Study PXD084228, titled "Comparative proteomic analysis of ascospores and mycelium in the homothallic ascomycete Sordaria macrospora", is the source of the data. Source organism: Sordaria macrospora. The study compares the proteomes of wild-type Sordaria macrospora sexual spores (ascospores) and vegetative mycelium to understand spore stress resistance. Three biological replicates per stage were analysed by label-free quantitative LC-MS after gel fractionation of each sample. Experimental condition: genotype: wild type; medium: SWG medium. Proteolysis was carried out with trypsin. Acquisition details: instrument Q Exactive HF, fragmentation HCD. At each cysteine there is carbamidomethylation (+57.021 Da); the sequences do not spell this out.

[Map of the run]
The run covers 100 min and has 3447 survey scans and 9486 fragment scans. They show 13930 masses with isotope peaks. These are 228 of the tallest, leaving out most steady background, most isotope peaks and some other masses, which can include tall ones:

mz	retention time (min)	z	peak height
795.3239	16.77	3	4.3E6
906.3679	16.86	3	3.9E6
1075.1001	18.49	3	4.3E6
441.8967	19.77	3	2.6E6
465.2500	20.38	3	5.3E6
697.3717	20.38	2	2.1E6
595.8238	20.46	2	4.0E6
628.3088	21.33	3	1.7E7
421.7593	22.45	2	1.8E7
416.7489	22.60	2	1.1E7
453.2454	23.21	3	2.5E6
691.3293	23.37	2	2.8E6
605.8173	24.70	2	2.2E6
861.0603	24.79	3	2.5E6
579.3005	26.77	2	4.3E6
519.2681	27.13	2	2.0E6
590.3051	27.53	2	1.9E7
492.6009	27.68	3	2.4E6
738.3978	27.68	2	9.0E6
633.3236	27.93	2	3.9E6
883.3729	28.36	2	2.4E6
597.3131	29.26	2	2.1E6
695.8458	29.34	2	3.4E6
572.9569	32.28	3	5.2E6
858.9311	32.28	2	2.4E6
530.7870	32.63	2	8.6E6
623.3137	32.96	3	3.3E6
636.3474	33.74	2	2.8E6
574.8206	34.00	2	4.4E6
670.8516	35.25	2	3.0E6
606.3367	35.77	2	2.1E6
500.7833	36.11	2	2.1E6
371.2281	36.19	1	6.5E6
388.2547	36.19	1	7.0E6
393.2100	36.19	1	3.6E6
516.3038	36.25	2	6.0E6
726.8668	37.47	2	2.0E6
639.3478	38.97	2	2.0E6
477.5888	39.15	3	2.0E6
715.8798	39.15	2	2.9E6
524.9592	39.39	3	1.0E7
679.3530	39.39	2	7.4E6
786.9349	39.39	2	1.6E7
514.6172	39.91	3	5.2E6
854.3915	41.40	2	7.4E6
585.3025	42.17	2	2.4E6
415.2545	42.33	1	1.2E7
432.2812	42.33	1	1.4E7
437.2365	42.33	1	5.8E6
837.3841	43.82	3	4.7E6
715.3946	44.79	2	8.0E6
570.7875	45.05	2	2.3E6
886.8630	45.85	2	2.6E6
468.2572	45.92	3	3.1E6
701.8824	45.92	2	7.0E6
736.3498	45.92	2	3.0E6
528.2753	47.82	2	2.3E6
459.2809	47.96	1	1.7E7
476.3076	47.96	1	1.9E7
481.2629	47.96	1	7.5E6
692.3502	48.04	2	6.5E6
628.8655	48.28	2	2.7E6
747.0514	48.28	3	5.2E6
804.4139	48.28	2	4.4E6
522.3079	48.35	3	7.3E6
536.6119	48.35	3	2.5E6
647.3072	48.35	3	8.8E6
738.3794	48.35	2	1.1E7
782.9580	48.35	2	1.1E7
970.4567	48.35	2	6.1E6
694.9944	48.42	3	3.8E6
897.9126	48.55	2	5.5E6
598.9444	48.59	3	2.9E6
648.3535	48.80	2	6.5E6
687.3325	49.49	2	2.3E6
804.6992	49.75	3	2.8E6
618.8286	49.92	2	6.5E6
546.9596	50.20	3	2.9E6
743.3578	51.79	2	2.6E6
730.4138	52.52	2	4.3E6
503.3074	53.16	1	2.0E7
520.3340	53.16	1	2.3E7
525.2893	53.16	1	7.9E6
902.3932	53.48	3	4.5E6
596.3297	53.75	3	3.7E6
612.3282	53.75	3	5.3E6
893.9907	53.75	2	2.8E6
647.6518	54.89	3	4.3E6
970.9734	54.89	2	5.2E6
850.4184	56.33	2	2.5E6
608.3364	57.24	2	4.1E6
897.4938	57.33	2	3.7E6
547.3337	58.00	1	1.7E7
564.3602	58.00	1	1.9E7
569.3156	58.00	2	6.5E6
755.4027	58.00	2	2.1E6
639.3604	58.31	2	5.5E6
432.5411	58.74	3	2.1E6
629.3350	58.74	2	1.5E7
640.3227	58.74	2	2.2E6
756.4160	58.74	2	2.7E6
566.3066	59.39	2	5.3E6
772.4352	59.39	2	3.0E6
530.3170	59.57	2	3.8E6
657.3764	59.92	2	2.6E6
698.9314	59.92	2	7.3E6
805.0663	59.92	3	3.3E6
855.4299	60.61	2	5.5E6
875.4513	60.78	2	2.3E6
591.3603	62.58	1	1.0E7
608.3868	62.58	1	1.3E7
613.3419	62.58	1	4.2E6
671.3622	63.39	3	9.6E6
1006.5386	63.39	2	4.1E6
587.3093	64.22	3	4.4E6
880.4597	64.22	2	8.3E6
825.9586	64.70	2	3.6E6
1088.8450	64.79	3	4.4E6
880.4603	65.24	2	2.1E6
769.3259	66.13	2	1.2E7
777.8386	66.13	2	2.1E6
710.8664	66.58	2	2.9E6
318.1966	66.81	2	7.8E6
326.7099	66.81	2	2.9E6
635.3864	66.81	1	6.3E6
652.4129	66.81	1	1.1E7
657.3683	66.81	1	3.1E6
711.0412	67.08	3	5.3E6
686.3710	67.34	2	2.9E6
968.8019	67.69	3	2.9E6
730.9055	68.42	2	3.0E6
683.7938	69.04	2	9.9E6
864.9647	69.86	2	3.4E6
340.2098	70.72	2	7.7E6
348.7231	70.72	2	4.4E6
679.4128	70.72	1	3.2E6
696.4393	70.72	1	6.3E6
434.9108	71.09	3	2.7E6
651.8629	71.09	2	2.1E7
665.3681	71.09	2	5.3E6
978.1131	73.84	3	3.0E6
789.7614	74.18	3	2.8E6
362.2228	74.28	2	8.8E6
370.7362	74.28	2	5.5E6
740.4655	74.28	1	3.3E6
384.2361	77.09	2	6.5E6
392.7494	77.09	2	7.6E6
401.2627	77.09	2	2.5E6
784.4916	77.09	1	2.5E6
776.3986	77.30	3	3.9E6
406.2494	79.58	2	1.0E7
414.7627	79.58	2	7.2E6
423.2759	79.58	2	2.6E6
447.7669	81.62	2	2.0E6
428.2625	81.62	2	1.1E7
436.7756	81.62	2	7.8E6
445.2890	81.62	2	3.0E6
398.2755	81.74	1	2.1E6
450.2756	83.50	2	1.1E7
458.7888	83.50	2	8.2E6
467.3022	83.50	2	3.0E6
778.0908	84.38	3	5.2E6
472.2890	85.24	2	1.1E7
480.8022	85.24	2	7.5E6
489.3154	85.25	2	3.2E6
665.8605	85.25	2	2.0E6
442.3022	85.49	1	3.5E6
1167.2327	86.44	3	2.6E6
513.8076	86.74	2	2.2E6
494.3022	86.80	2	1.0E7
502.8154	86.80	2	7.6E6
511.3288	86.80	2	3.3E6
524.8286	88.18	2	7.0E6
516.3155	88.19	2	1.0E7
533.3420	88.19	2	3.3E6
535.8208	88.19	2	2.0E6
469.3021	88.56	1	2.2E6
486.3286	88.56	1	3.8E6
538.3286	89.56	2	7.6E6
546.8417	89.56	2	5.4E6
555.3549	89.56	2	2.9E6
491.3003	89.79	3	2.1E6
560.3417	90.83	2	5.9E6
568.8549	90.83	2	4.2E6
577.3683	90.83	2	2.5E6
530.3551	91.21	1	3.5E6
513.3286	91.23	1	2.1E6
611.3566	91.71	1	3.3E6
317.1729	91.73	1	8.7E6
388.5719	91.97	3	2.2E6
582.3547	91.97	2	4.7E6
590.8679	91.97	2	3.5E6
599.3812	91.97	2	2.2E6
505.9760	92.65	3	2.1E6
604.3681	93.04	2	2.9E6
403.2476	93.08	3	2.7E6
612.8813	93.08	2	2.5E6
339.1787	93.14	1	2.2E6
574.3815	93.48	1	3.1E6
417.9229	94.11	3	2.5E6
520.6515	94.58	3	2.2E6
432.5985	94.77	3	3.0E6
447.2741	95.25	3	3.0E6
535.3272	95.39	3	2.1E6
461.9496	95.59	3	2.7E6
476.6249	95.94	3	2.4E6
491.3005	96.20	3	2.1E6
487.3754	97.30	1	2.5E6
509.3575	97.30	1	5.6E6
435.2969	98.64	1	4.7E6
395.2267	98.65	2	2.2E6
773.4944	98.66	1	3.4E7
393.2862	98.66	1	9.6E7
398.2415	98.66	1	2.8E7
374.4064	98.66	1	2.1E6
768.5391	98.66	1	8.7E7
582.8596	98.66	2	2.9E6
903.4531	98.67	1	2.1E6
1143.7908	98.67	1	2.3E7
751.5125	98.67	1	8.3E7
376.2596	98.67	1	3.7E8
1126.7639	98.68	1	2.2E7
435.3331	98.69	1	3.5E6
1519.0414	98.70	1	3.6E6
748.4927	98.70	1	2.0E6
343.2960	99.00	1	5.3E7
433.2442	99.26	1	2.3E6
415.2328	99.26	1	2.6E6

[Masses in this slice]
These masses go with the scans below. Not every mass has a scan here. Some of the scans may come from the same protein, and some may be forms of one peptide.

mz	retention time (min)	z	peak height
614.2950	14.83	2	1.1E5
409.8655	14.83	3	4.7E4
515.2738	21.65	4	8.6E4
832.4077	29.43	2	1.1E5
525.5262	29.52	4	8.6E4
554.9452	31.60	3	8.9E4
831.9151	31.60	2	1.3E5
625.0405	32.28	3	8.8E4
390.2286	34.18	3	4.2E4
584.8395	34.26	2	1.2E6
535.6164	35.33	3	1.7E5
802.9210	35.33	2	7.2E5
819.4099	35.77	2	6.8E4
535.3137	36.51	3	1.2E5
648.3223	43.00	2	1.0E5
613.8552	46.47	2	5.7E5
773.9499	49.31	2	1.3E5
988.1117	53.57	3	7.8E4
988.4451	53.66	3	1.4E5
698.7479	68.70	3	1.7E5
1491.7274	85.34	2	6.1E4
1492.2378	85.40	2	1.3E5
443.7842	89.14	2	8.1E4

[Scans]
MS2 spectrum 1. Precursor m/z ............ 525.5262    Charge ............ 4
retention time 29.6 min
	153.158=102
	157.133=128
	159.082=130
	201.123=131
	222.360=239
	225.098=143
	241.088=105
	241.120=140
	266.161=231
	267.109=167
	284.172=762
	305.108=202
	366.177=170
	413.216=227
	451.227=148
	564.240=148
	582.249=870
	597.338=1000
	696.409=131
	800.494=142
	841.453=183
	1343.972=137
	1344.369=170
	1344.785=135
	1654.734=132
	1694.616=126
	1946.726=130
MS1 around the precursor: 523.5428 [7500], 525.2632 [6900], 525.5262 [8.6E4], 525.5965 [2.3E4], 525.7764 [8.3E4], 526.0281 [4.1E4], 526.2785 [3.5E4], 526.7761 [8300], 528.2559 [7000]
Ion assignments:
ion	m/z
a2	201.123
internal-SH	225.098
y2-18	266.161
internal-EH	267.109
y2	284.172
b3	366.177
y3	413.216
b5-18	564.240
b5	582.249
y5	597.338
y6	696.409
Peptide: (+42.01)-VSHSEPPKEDLAAVALEHK
Confidence: highly likely, 90%

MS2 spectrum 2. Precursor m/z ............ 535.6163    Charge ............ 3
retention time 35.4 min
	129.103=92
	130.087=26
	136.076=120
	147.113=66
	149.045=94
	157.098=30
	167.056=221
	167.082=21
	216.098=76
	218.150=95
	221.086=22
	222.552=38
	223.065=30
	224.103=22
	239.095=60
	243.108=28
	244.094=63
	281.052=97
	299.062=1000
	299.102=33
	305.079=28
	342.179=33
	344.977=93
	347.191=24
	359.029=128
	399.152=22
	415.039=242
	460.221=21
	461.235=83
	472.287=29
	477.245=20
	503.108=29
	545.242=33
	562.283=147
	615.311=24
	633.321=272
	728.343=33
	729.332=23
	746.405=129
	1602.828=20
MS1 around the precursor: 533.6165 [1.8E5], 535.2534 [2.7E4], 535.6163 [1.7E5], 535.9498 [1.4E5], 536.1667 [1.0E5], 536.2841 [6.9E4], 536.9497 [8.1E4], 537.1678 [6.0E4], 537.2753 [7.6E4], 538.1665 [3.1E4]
Ion assignments:
ion	m/z
a2	129.103
y1-17	130.087
imm. Y	136.076
y1	147.113
b2	157.098
y2	218.150
internal-GAN	243.108
b4	342.179
y3	347.191
y4	461.235
b6-17	545.242
y5	562.283
y6-18	615.311
y6	633.321
b8-18	728.343
b8-17	729.332
y7	746.405
Peptide: VGANYGPSLLATNEAK
Confidence: almost certain, 99%

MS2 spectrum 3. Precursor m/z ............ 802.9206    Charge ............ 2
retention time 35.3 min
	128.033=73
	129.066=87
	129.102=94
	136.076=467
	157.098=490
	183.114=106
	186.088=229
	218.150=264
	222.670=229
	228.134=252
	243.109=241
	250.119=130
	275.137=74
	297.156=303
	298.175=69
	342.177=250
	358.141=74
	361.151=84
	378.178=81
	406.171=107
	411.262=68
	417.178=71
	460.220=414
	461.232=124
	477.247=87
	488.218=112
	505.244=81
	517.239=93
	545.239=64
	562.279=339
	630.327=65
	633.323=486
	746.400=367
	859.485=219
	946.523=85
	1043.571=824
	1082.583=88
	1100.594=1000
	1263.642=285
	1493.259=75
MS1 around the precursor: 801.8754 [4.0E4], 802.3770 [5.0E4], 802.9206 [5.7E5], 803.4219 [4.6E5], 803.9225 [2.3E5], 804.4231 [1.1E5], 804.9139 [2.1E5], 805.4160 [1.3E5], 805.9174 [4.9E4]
The same neutral mass as scan 2, in a different charge state and at about the same time. Shared peaks include scan 2's b2, b4, y2, y4, y5, y6 and y7.
Ion assignments:
ion	m/z
internal-GA	129.066
a2	129.102
imm. Y	136.076
b2	157.098
internal-AN	186.088
y2	218.150
b3	228.134
internal-GAN	243.109
internal-PSL	298.175
b4	342.177
internal-GANY	406.171
internal-PSLL	411.262
y4	461.232
a5	477.247
b5-17	488.218
b5	505.244
b6-17	545.239
y5	562.279
y6	633.323
y7	746.400
y8	859.485
y9	946.523
b11	1043.571
y11-18	1082.583
y11	1100.594
y12	1263.642
Peptide: VGANYGPSLLATNEAK
Confidence: almost certain, 99%

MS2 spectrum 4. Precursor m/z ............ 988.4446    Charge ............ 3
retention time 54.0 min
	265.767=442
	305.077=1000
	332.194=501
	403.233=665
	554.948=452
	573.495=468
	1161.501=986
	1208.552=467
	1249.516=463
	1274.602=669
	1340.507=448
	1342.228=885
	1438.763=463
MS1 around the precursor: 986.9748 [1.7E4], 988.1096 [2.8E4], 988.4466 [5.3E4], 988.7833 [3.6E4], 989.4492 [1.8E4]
Ion assignments:
ion	m/z
y3	332.194
y4	403.233
y11	1161.501
y12	1274.602
Peptide: DIM(+15.99)YGNEQHEWGLVINEEDEAAAGQK via the M+1 peak
Confidence: about even, 45%
Other contenders: DIM(+15.99)YGN(+0.98)EQHEWGLVINEEDEAAAGQK [less likely, 10%]
A deamidated peptide is hard to tell from a heavier isotope of the unmodified one.

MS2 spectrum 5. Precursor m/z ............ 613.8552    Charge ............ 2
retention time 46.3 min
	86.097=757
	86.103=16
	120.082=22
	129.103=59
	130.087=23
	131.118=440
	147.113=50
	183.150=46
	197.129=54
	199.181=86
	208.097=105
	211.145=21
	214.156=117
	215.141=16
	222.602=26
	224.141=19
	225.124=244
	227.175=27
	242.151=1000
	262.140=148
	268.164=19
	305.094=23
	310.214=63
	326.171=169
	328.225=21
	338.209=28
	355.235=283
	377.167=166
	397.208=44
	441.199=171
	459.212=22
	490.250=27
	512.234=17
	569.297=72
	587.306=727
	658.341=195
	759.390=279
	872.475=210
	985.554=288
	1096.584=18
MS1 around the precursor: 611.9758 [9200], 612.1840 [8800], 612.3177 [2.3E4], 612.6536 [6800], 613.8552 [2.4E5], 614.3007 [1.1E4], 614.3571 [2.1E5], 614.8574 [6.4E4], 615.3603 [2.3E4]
Ion assignments:
ion	m/z
imm. L/I	86.097
y1-18	129.103
y1-17	130.087
y1	147.113
internal-PL-28	183.150
internal-IT-18	197.129
internal-LI-28	199.181
internal-PL	211.145
a2	214.156
internal-IT	215.141
b2-18	224.141
b2-17	225.124
internal-LI	227.175
b2	242.151
y2	262.140
internal-LIT-18	310.214
internal-PLD	326.171
internal-LIT	328.225
b3-17	338.209
b3	355.235
y3	377.167
internal-APLD	397.208
internal-PLDD	441.199
y4	490.250
y5-18	569.297
y5	587.306
y6	658.341
y7	759.390
y8	872.475
y9	985.554
y10-17	1096.584
Peptide: LQLITAPLDDK
Confidence: almost certain, 99%

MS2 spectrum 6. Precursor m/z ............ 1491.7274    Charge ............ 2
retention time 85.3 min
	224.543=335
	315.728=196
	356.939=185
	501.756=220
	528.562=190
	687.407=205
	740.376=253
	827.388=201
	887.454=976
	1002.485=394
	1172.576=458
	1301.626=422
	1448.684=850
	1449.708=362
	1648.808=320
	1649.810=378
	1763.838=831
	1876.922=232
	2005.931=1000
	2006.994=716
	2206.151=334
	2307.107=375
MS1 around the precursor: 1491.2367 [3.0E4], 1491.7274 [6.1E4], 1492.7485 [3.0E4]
Ion assignments:
ion	m/z
y6	740.376
y7	887.454
y8	1002.485
y10	1172.576
y11	1301.626
y12	1448.684
y14	1648.808
y14+i	1649.810
y15	1763.838
y16	1876.922
y17	2005.931
y20	2307.107
Peptide: TLSSSAQ(+0.98)TSIEIDSLFEGIDFYTSITR
Confidence: about even, 45%
Other contenders: TLSSSAQTSIEIDSLFEGIDFYTSITR via the M+1 peak [about even, 45%]
A deamidated peptide is hard to tell from a heavier isotope of the unmodified one.

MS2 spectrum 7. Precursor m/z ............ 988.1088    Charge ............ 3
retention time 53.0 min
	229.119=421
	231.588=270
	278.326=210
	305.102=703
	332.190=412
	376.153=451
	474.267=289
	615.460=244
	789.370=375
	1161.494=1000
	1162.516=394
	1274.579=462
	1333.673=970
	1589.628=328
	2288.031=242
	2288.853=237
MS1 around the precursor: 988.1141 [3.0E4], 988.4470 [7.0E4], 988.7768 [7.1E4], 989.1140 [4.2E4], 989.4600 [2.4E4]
Ion assignments:
ion	m/z
b2	229.119
y3	332.190
b3	376.153
y5	474.267
y8	789.370
y11	1161.494
y12	1274.579
Peptide: DIM(+15.99)YGNEQHEWGLVINEEDEAAAGQK
Confidence: highly likely, 90%

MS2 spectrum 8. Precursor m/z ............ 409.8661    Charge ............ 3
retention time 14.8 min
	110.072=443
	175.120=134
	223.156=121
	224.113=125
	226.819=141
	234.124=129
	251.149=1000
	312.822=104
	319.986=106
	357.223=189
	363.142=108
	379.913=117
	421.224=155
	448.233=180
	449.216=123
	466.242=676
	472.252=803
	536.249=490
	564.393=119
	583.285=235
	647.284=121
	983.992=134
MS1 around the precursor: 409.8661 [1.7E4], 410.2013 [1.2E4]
Ion assignments:
ion	m/z
imm. H	110.072
y1	175.120
a2	223.156
b2	251.149
y3-64	357.223
y3	421.224
b4-18	448.233
b4-17	449.216
b4	466.242
y4-64	472.252
y4	536.249
y5-18	647.284
Peptide: LHTNPEDM(+15.99)VR
Confidence: almost certain, 99%

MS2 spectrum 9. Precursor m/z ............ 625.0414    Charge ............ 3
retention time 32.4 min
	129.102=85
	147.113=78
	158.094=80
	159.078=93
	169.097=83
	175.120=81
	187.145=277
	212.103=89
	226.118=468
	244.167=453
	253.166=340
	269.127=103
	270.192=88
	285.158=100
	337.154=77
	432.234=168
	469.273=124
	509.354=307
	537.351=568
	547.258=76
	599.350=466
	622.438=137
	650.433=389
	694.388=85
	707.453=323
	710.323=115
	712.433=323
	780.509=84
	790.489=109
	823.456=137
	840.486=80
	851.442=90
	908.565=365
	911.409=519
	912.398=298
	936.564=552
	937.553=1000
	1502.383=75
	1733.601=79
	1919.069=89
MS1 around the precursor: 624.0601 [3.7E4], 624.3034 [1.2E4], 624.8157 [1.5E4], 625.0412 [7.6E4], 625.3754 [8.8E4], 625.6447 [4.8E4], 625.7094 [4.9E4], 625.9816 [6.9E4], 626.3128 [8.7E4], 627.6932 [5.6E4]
Ion assignments:
ion	m/z
y1-18	129.102
y1	147.113
internal-PA	169.097
b3-18^2	175.120
internal-QP	226.118
y2	244.167
b2-17	253.166
b2	270.192
internal-GVQ	285.158
y9^2	469.273
a5	509.354
b5	537.351
y6	599.350
a6	622.438
b6	650.433
b7	707.453
y7	712.433
b8-18	790.489
y8-17	823.456
y8	840.486
a9	908.565
b9	936.564
y9	937.553
Peptide: IRPAVIGTQPQLGVQAPK
Confidence: almost certain, 99%

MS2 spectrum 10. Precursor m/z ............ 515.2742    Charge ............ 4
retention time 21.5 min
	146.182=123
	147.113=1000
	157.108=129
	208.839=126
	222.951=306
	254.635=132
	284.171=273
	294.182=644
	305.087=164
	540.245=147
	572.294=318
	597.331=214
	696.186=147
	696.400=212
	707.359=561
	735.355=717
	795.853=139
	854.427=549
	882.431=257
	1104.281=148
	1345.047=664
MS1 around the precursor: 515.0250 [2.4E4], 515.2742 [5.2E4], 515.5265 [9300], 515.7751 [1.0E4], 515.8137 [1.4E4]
Ion assignments:
ion	m/z
y1	147.113
y2	284.171
b5	540.245
y5	597.331
y6	696.400
Peptide: VSHSEPPKEDLAAVALEHK via the M+1 peak
Confidence: highly likely, 90%

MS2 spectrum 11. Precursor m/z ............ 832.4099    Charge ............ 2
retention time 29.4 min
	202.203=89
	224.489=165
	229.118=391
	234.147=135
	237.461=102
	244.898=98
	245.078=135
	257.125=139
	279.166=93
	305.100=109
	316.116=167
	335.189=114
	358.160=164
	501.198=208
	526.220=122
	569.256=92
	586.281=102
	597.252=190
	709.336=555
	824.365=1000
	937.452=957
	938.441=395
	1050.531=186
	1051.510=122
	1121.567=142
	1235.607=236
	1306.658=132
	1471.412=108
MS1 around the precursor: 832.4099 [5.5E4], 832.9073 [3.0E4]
Ion assignments:
ion	m/z
b2	229.118
y2	234.147
internal-DE	245.078
internal-ANA	257.125
internal-DEA	316.116
y3	335.189
b3	358.160
b5-17	526.220
b6-17	597.252
y7	709.336
y8	824.365
y9	937.452
b9-17	938.441
y10	1050.531
y11	1121.567
y12	1235.607
y13	1306.658
Peptide: IDEANAIIN(+0.98)GTTDTSK
Confidence: almost certain, 99%

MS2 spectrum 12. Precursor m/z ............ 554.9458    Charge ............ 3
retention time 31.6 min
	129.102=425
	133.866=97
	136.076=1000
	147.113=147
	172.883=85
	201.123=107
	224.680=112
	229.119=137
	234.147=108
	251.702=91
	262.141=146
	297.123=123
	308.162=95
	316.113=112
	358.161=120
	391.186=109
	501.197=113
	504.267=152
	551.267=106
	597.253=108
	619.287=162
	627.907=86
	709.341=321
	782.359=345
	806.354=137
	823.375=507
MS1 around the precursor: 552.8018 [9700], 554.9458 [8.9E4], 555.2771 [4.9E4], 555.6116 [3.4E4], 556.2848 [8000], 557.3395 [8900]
Relative to scan 11, the neutral mass is about 0.99 Da lighter. Recurring here: scan 11's b2, b3, y2 and y7. Moved by the same mass: scan 11's y8 to 823.375.
Ion assignments:
ion	m/z
y1-18	129.102
y1	147.113
a2	201.123
b2	229.119
y2	234.147
internal-DEA	316.113
b3	358.161
y5	551.267
b6-17	597.253
y7	709.341
y8-17	806.354
y8	823.375
Peptide: IDEANAIINGTTDTSK
Confidence: highly likely, 90%

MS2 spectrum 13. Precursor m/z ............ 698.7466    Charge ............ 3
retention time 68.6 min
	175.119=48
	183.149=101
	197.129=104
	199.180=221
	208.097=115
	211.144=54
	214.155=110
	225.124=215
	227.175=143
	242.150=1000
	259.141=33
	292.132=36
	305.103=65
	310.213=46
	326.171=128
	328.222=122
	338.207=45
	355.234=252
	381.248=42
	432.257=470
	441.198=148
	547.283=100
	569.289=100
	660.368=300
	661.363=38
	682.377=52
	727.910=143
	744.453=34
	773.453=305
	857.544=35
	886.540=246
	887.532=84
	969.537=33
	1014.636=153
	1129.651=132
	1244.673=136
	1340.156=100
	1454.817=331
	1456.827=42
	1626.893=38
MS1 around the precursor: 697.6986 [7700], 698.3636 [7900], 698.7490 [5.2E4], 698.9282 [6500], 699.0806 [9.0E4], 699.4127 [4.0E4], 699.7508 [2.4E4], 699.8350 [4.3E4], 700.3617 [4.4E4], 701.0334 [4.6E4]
Compared with scan 5, this peptide measures about 867.52 Da heavier. Shared peaks include scan 5's b2 and b3. Moved by the same mass: that scan's y1 to 1014.636 (y9 here), y2 to 1129.651 (y10 here), y3 to 1244.673 (y11 here), y5 to 1454.817 (y13 here), y7 to 1626.893 (y15 here).
Ion assignments:
ion	m/z
y1	175.119
internal-PL-28	183.149
internal-LI-28	199.180
internal-PL	211.144
a2	214.155
b2-17	225.124
internal-LI	227.175
b2	242.150
y2-17	259.141
internal-LIT-18	310.213
internal-PLD	326.171
internal-LIT	328.222
b3-17	338.207
b3	355.234
y4	432.257
internal-PLDD	441.198
y5	547.283
internal-PLDDK	569.289
y6	660.368
internal-PLDDKL	682.377
y13^2	727.910
y7	773.453
y8	886.540
y9	1014.636
y10	1129.651
y11	1244.673
y13	1454.817
y15	1626.893
Peptide: LQLITAPLDDKLILDGVTR
Confidence: almost certain, 99%

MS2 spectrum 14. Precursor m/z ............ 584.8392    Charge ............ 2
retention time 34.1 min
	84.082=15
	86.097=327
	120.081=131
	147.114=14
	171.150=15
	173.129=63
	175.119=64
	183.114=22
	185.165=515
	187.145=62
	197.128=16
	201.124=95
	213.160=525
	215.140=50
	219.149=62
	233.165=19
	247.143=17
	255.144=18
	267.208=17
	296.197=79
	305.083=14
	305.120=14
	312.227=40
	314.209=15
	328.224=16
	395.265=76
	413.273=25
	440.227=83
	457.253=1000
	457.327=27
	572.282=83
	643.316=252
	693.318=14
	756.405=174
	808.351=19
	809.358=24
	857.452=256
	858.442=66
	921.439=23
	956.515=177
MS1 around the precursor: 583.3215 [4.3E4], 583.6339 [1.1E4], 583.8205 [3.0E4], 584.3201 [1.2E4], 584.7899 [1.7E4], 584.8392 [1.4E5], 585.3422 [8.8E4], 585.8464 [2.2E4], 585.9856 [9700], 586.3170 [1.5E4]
Ion assignments:
ion	m/z
imm. L/I	86.097
internal-VT-28	173.129
y1	175.119
internal-VT-18	183.114
a2	185.165
internal-TL-28	187.145
internal-TL-18	197.128
internal-VT	201.124
b2	213.160
internal-TL	215.140
internal-VTL-18	296.197
b3	312.227
internal-VTL	314.209
b4-18	395.265
b4	413.273
y4-17	440.227
y4	457.253
y5	572.282
y6	643.316
y7	756.405
y8	857.452
y9	956.515
Peptide: LVVTLADPNAR
Confidence: almost certain, 99%

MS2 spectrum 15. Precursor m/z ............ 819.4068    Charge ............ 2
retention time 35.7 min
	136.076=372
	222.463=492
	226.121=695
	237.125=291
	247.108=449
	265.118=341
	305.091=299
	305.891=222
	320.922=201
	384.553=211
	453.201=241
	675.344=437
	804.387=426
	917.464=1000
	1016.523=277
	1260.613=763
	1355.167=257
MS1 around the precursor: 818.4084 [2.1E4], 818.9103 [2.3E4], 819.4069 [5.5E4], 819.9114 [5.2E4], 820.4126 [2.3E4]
Ion assignments:
ion	m/z
imm. Y	136.076
a2	237.125
b2-18	247.108
b2	265.118
y6	675.344
y7	804.387
y8	917.464
y9	1016.523
y11	1260.613
Peptide: YTIDEVIEADKEGR
Confidence: highly likely, 90%

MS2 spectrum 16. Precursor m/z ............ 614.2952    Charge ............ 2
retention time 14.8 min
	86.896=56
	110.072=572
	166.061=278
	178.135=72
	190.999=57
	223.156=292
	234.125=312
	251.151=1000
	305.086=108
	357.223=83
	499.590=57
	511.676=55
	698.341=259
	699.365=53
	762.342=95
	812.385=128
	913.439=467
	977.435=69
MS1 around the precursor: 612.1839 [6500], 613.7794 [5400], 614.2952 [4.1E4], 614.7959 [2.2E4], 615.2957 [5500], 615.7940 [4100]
Ion assignments:
ion	m/z
imm. H	110.072
a2	223.156
b2	251.151
y3-64	357.223
y6	762.342
y7-64	812.385
y8-64	913.439
y8	977.435
Peptide: LHTNPEDM(+15.99)VR
Confidence: about even, 60%

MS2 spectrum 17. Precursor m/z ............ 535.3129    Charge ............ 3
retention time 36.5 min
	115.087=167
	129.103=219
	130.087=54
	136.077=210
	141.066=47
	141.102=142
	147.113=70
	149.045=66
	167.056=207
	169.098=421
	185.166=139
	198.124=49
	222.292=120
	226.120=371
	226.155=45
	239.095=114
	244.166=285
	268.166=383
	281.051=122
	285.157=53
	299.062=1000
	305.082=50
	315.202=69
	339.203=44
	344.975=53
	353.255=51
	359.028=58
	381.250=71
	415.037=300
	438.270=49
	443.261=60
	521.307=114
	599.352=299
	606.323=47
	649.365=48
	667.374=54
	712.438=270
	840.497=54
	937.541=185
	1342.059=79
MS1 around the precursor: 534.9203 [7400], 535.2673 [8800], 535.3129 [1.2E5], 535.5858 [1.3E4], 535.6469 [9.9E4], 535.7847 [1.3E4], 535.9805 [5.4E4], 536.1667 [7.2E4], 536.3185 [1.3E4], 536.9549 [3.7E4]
Relative to scan 9, the neutral mass is about 269.19 Da lighter. The peaks in common include that scan's y1, y2, y6, y7, y8 and y9. Shifted by that mass: that scan's b5 to 268.166 (b3 here), b6 to 381.250 (b4 here), b7 to 438.270 (b5 here), b9 to 667.374 (b7 here).
Ion assignments:
ion	m/z
y1-18	129.103
y1-17	130.087
a2	141.102
y1	147.113
b2	169.098
internal-QP-28	198.124
internal-QP	226.120
y2-18	226.155
y2	244.166
b3	268.166
internal-GVQ	285.157
y3	315.202
internal-PQL	339.203
a4	353.255
b4	381.250
b5	438.270
y4	443.261
b6-18	521.307
y6	599.352
b7-18	649.365
b7	667.374
y7	712.438
y8	840.497
y9	937.541
Peptide: PAVIGTQPQLGVQAPK
Confidence: almost certain, 99%

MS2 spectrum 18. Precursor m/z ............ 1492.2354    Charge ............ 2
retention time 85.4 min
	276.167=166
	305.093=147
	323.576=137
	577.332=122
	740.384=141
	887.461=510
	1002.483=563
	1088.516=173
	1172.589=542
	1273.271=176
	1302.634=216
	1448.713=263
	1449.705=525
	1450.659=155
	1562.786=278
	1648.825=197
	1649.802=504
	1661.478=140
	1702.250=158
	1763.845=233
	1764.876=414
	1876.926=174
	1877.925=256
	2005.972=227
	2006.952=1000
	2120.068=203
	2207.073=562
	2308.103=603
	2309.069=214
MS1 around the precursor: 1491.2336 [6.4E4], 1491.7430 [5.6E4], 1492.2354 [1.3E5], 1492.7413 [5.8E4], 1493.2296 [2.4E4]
Ion assignments:
ion	m/z
y2	276.167
y5	577.332
y6	740.384
y7	887.461
y8	1002.483
b11-17	1088.516
y10	1172.589
y12	1448.713
y12+i	1449.705
y14	1648.825
y15	1763.845
y16	1876.926
y16+i	1877.925
y17	2005.972
Peptide: TLSSSAQTSIEIDSLFEGIDFYTSITR via the M+2 peak
Confidence: more likely than not, 65%
Other contenders: TLSSSAQ(+0.98)TSIEIDSLFEGIDFYTSITR via the M+1 peak [less likely, 25%]
A deamidated peptide is hard to tell from a heavier isotope of the unmodified one.

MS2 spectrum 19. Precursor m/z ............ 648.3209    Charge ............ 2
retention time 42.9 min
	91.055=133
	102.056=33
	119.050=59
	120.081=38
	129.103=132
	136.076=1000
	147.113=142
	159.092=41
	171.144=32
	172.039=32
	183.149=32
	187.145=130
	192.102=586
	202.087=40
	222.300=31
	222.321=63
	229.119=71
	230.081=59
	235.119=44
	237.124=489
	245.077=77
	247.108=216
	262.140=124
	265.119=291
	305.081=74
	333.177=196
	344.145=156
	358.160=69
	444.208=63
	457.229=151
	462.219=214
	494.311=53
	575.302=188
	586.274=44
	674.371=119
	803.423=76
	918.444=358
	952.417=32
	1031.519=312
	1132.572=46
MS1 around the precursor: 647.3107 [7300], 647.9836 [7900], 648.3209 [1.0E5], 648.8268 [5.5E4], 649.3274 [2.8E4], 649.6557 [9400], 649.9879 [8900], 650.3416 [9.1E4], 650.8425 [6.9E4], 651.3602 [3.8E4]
Relative to scan 15, this peptide measures about 342.17 Da lighter. Shared peaks include scan 15's b2. Shifted by that mass: that scan's y6 to 333.177 (y3 here), y7 to 462.219 (y4 here), y8 to 575.302 (y5 here), y11 to 918.444 (y8 here).
Ion assignments:
ion	m/z
imm. E	102.056
y1-18	129.103
imm. Y	136.076
y1	147.113
internal-ID	229.119
a2	237.124
internal-DE	245.077
b2-18	247.108
y2	262.140
b2	265.119
y3	333.177
internal-DEV	344.145
internal-IDE	358.160
y4-18	444.208
internal-IDEV	457.229
y4	462.219
y5	575.302
y6	674.371
y8	918.444
y9	1031.519
y10	1132.572
Peptide: YTIDEVIEADK
Confidence: almost certain, 99%

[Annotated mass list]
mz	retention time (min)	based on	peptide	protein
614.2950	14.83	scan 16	LHTNPEDM(+15.99)VR (uncertain)	Branched-chain-amino-acid aminotransferase (A0A8S8ZEV9), if the peptide is right
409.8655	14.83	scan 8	LHTNPEDM(+15.99)VR	Branched-chain-amino-acid aminotransferase (A0A8S8ZEV9)
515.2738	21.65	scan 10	VSHSEPPKEDLAAVALEHK via the M+1 peak	Branched-chain-amino-acid aminotransferase (A0A8S8ZEV9)
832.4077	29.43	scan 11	IDEANAIIN(+0.98)GTTDTSK	Branched-chain-amino-acid aminotransferase (A0A8S8ZEV9)
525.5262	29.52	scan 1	(+42.01)-VSHSEPPKEDLAAVALEHK	Branched-chain-amino-acid aminotransferase (A0A8S8ZEV9)
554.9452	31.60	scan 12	IDEANAIINGTTDTSK	Branched-chain-amino-acid aminotransferase (A0A8S8ZEV9)
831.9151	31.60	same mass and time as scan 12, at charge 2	IDEANAIINGTTDTSK	Branched-chain-amino-acid aminotransferase (A0A8S8ZEV9)
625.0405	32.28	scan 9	IRPAVIGTQPQLGVQAPK	Branched-chain-amino-acid aminotransferase (A0A8S8ZEV9)
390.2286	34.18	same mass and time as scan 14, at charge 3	LVVTLADPNAR	Branched-chain-amino-acid aminotransferase (A0A8S8ZEV9)
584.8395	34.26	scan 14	LVVTLADPNAR	Branched-chain-amino-acid aminotransferase (A0A8S8ZEV9)
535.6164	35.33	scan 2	VGANYGPSLLATNEAK	Branched-chain-amino-acid aminotransferase (A0A8S8ZEV9)
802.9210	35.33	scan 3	VGANYGPSLLATNEAK	Branched-chain-amino-acid aminotransferase (A0A8S8ZEV9)
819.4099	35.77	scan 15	YTIDEVIEADKEGR	Branched-chain-amino-acid aminotransferase (A0A8S8ZEV9)
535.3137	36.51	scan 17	PAVIGTQPQLGVQAPK	Branched-chain-amino-acid aminotransferase (A0A8S8ZEV9)
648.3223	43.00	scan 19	YTIDEVIEADK	Branched-chain-amino-acid aminotransferase (A0A8S8ZEV9)
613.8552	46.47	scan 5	LQLITAPLDDK	Branched-chain-amino-acid aminotransferase (A0A8S8ZEV9)
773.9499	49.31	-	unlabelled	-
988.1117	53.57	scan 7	DIM(+15.99)YGNEQHEWGLVINEEDEAAAGQK	Branched-chain-amino-acid aminotransferase (A0A8S8ZEV9)
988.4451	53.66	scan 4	DIM(+15.99)YGNEQHEWGLVINEEDEAAAGQK via the M+1 peak (only a guess)	Branched-chain-amino-acid aminotransferase (A0A8S8ZEV9), if the peptide is right
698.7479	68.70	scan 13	LQLITAPLDDKLILDGVTR	Branched-chain-amino-acid aminotransferase (A0A8S8ZEV9)
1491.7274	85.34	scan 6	TLSSSAQ(+0.98)TSIEIDSLFEGIDFYTSITR (uncertain)	Heat shock protein 70 (A0A8S8ZGZ7)
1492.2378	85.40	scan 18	TLSSSAQTSIEIDSLFEGIDFYTSITR via the M+2 peak (uncertain)	Heat shock protein 70 (A0A8S8ZGZ7)
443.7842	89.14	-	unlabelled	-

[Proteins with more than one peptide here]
- Scans 1, 2, 3, 5, 7, 8, 9, 10, 11, 12, 13, 14, 15, 17 and 19: 12 peptides of Branched-chain-amino-acid aminotransferase (SMACR_05595, A0A8S8ZEV9). These scans cover residues 2-36, 45-55, 182-199, 222-231, 242-257, 293-311, 333-346 and 394-419 of its 431 residues. Scans 4 and 16 may belong here too.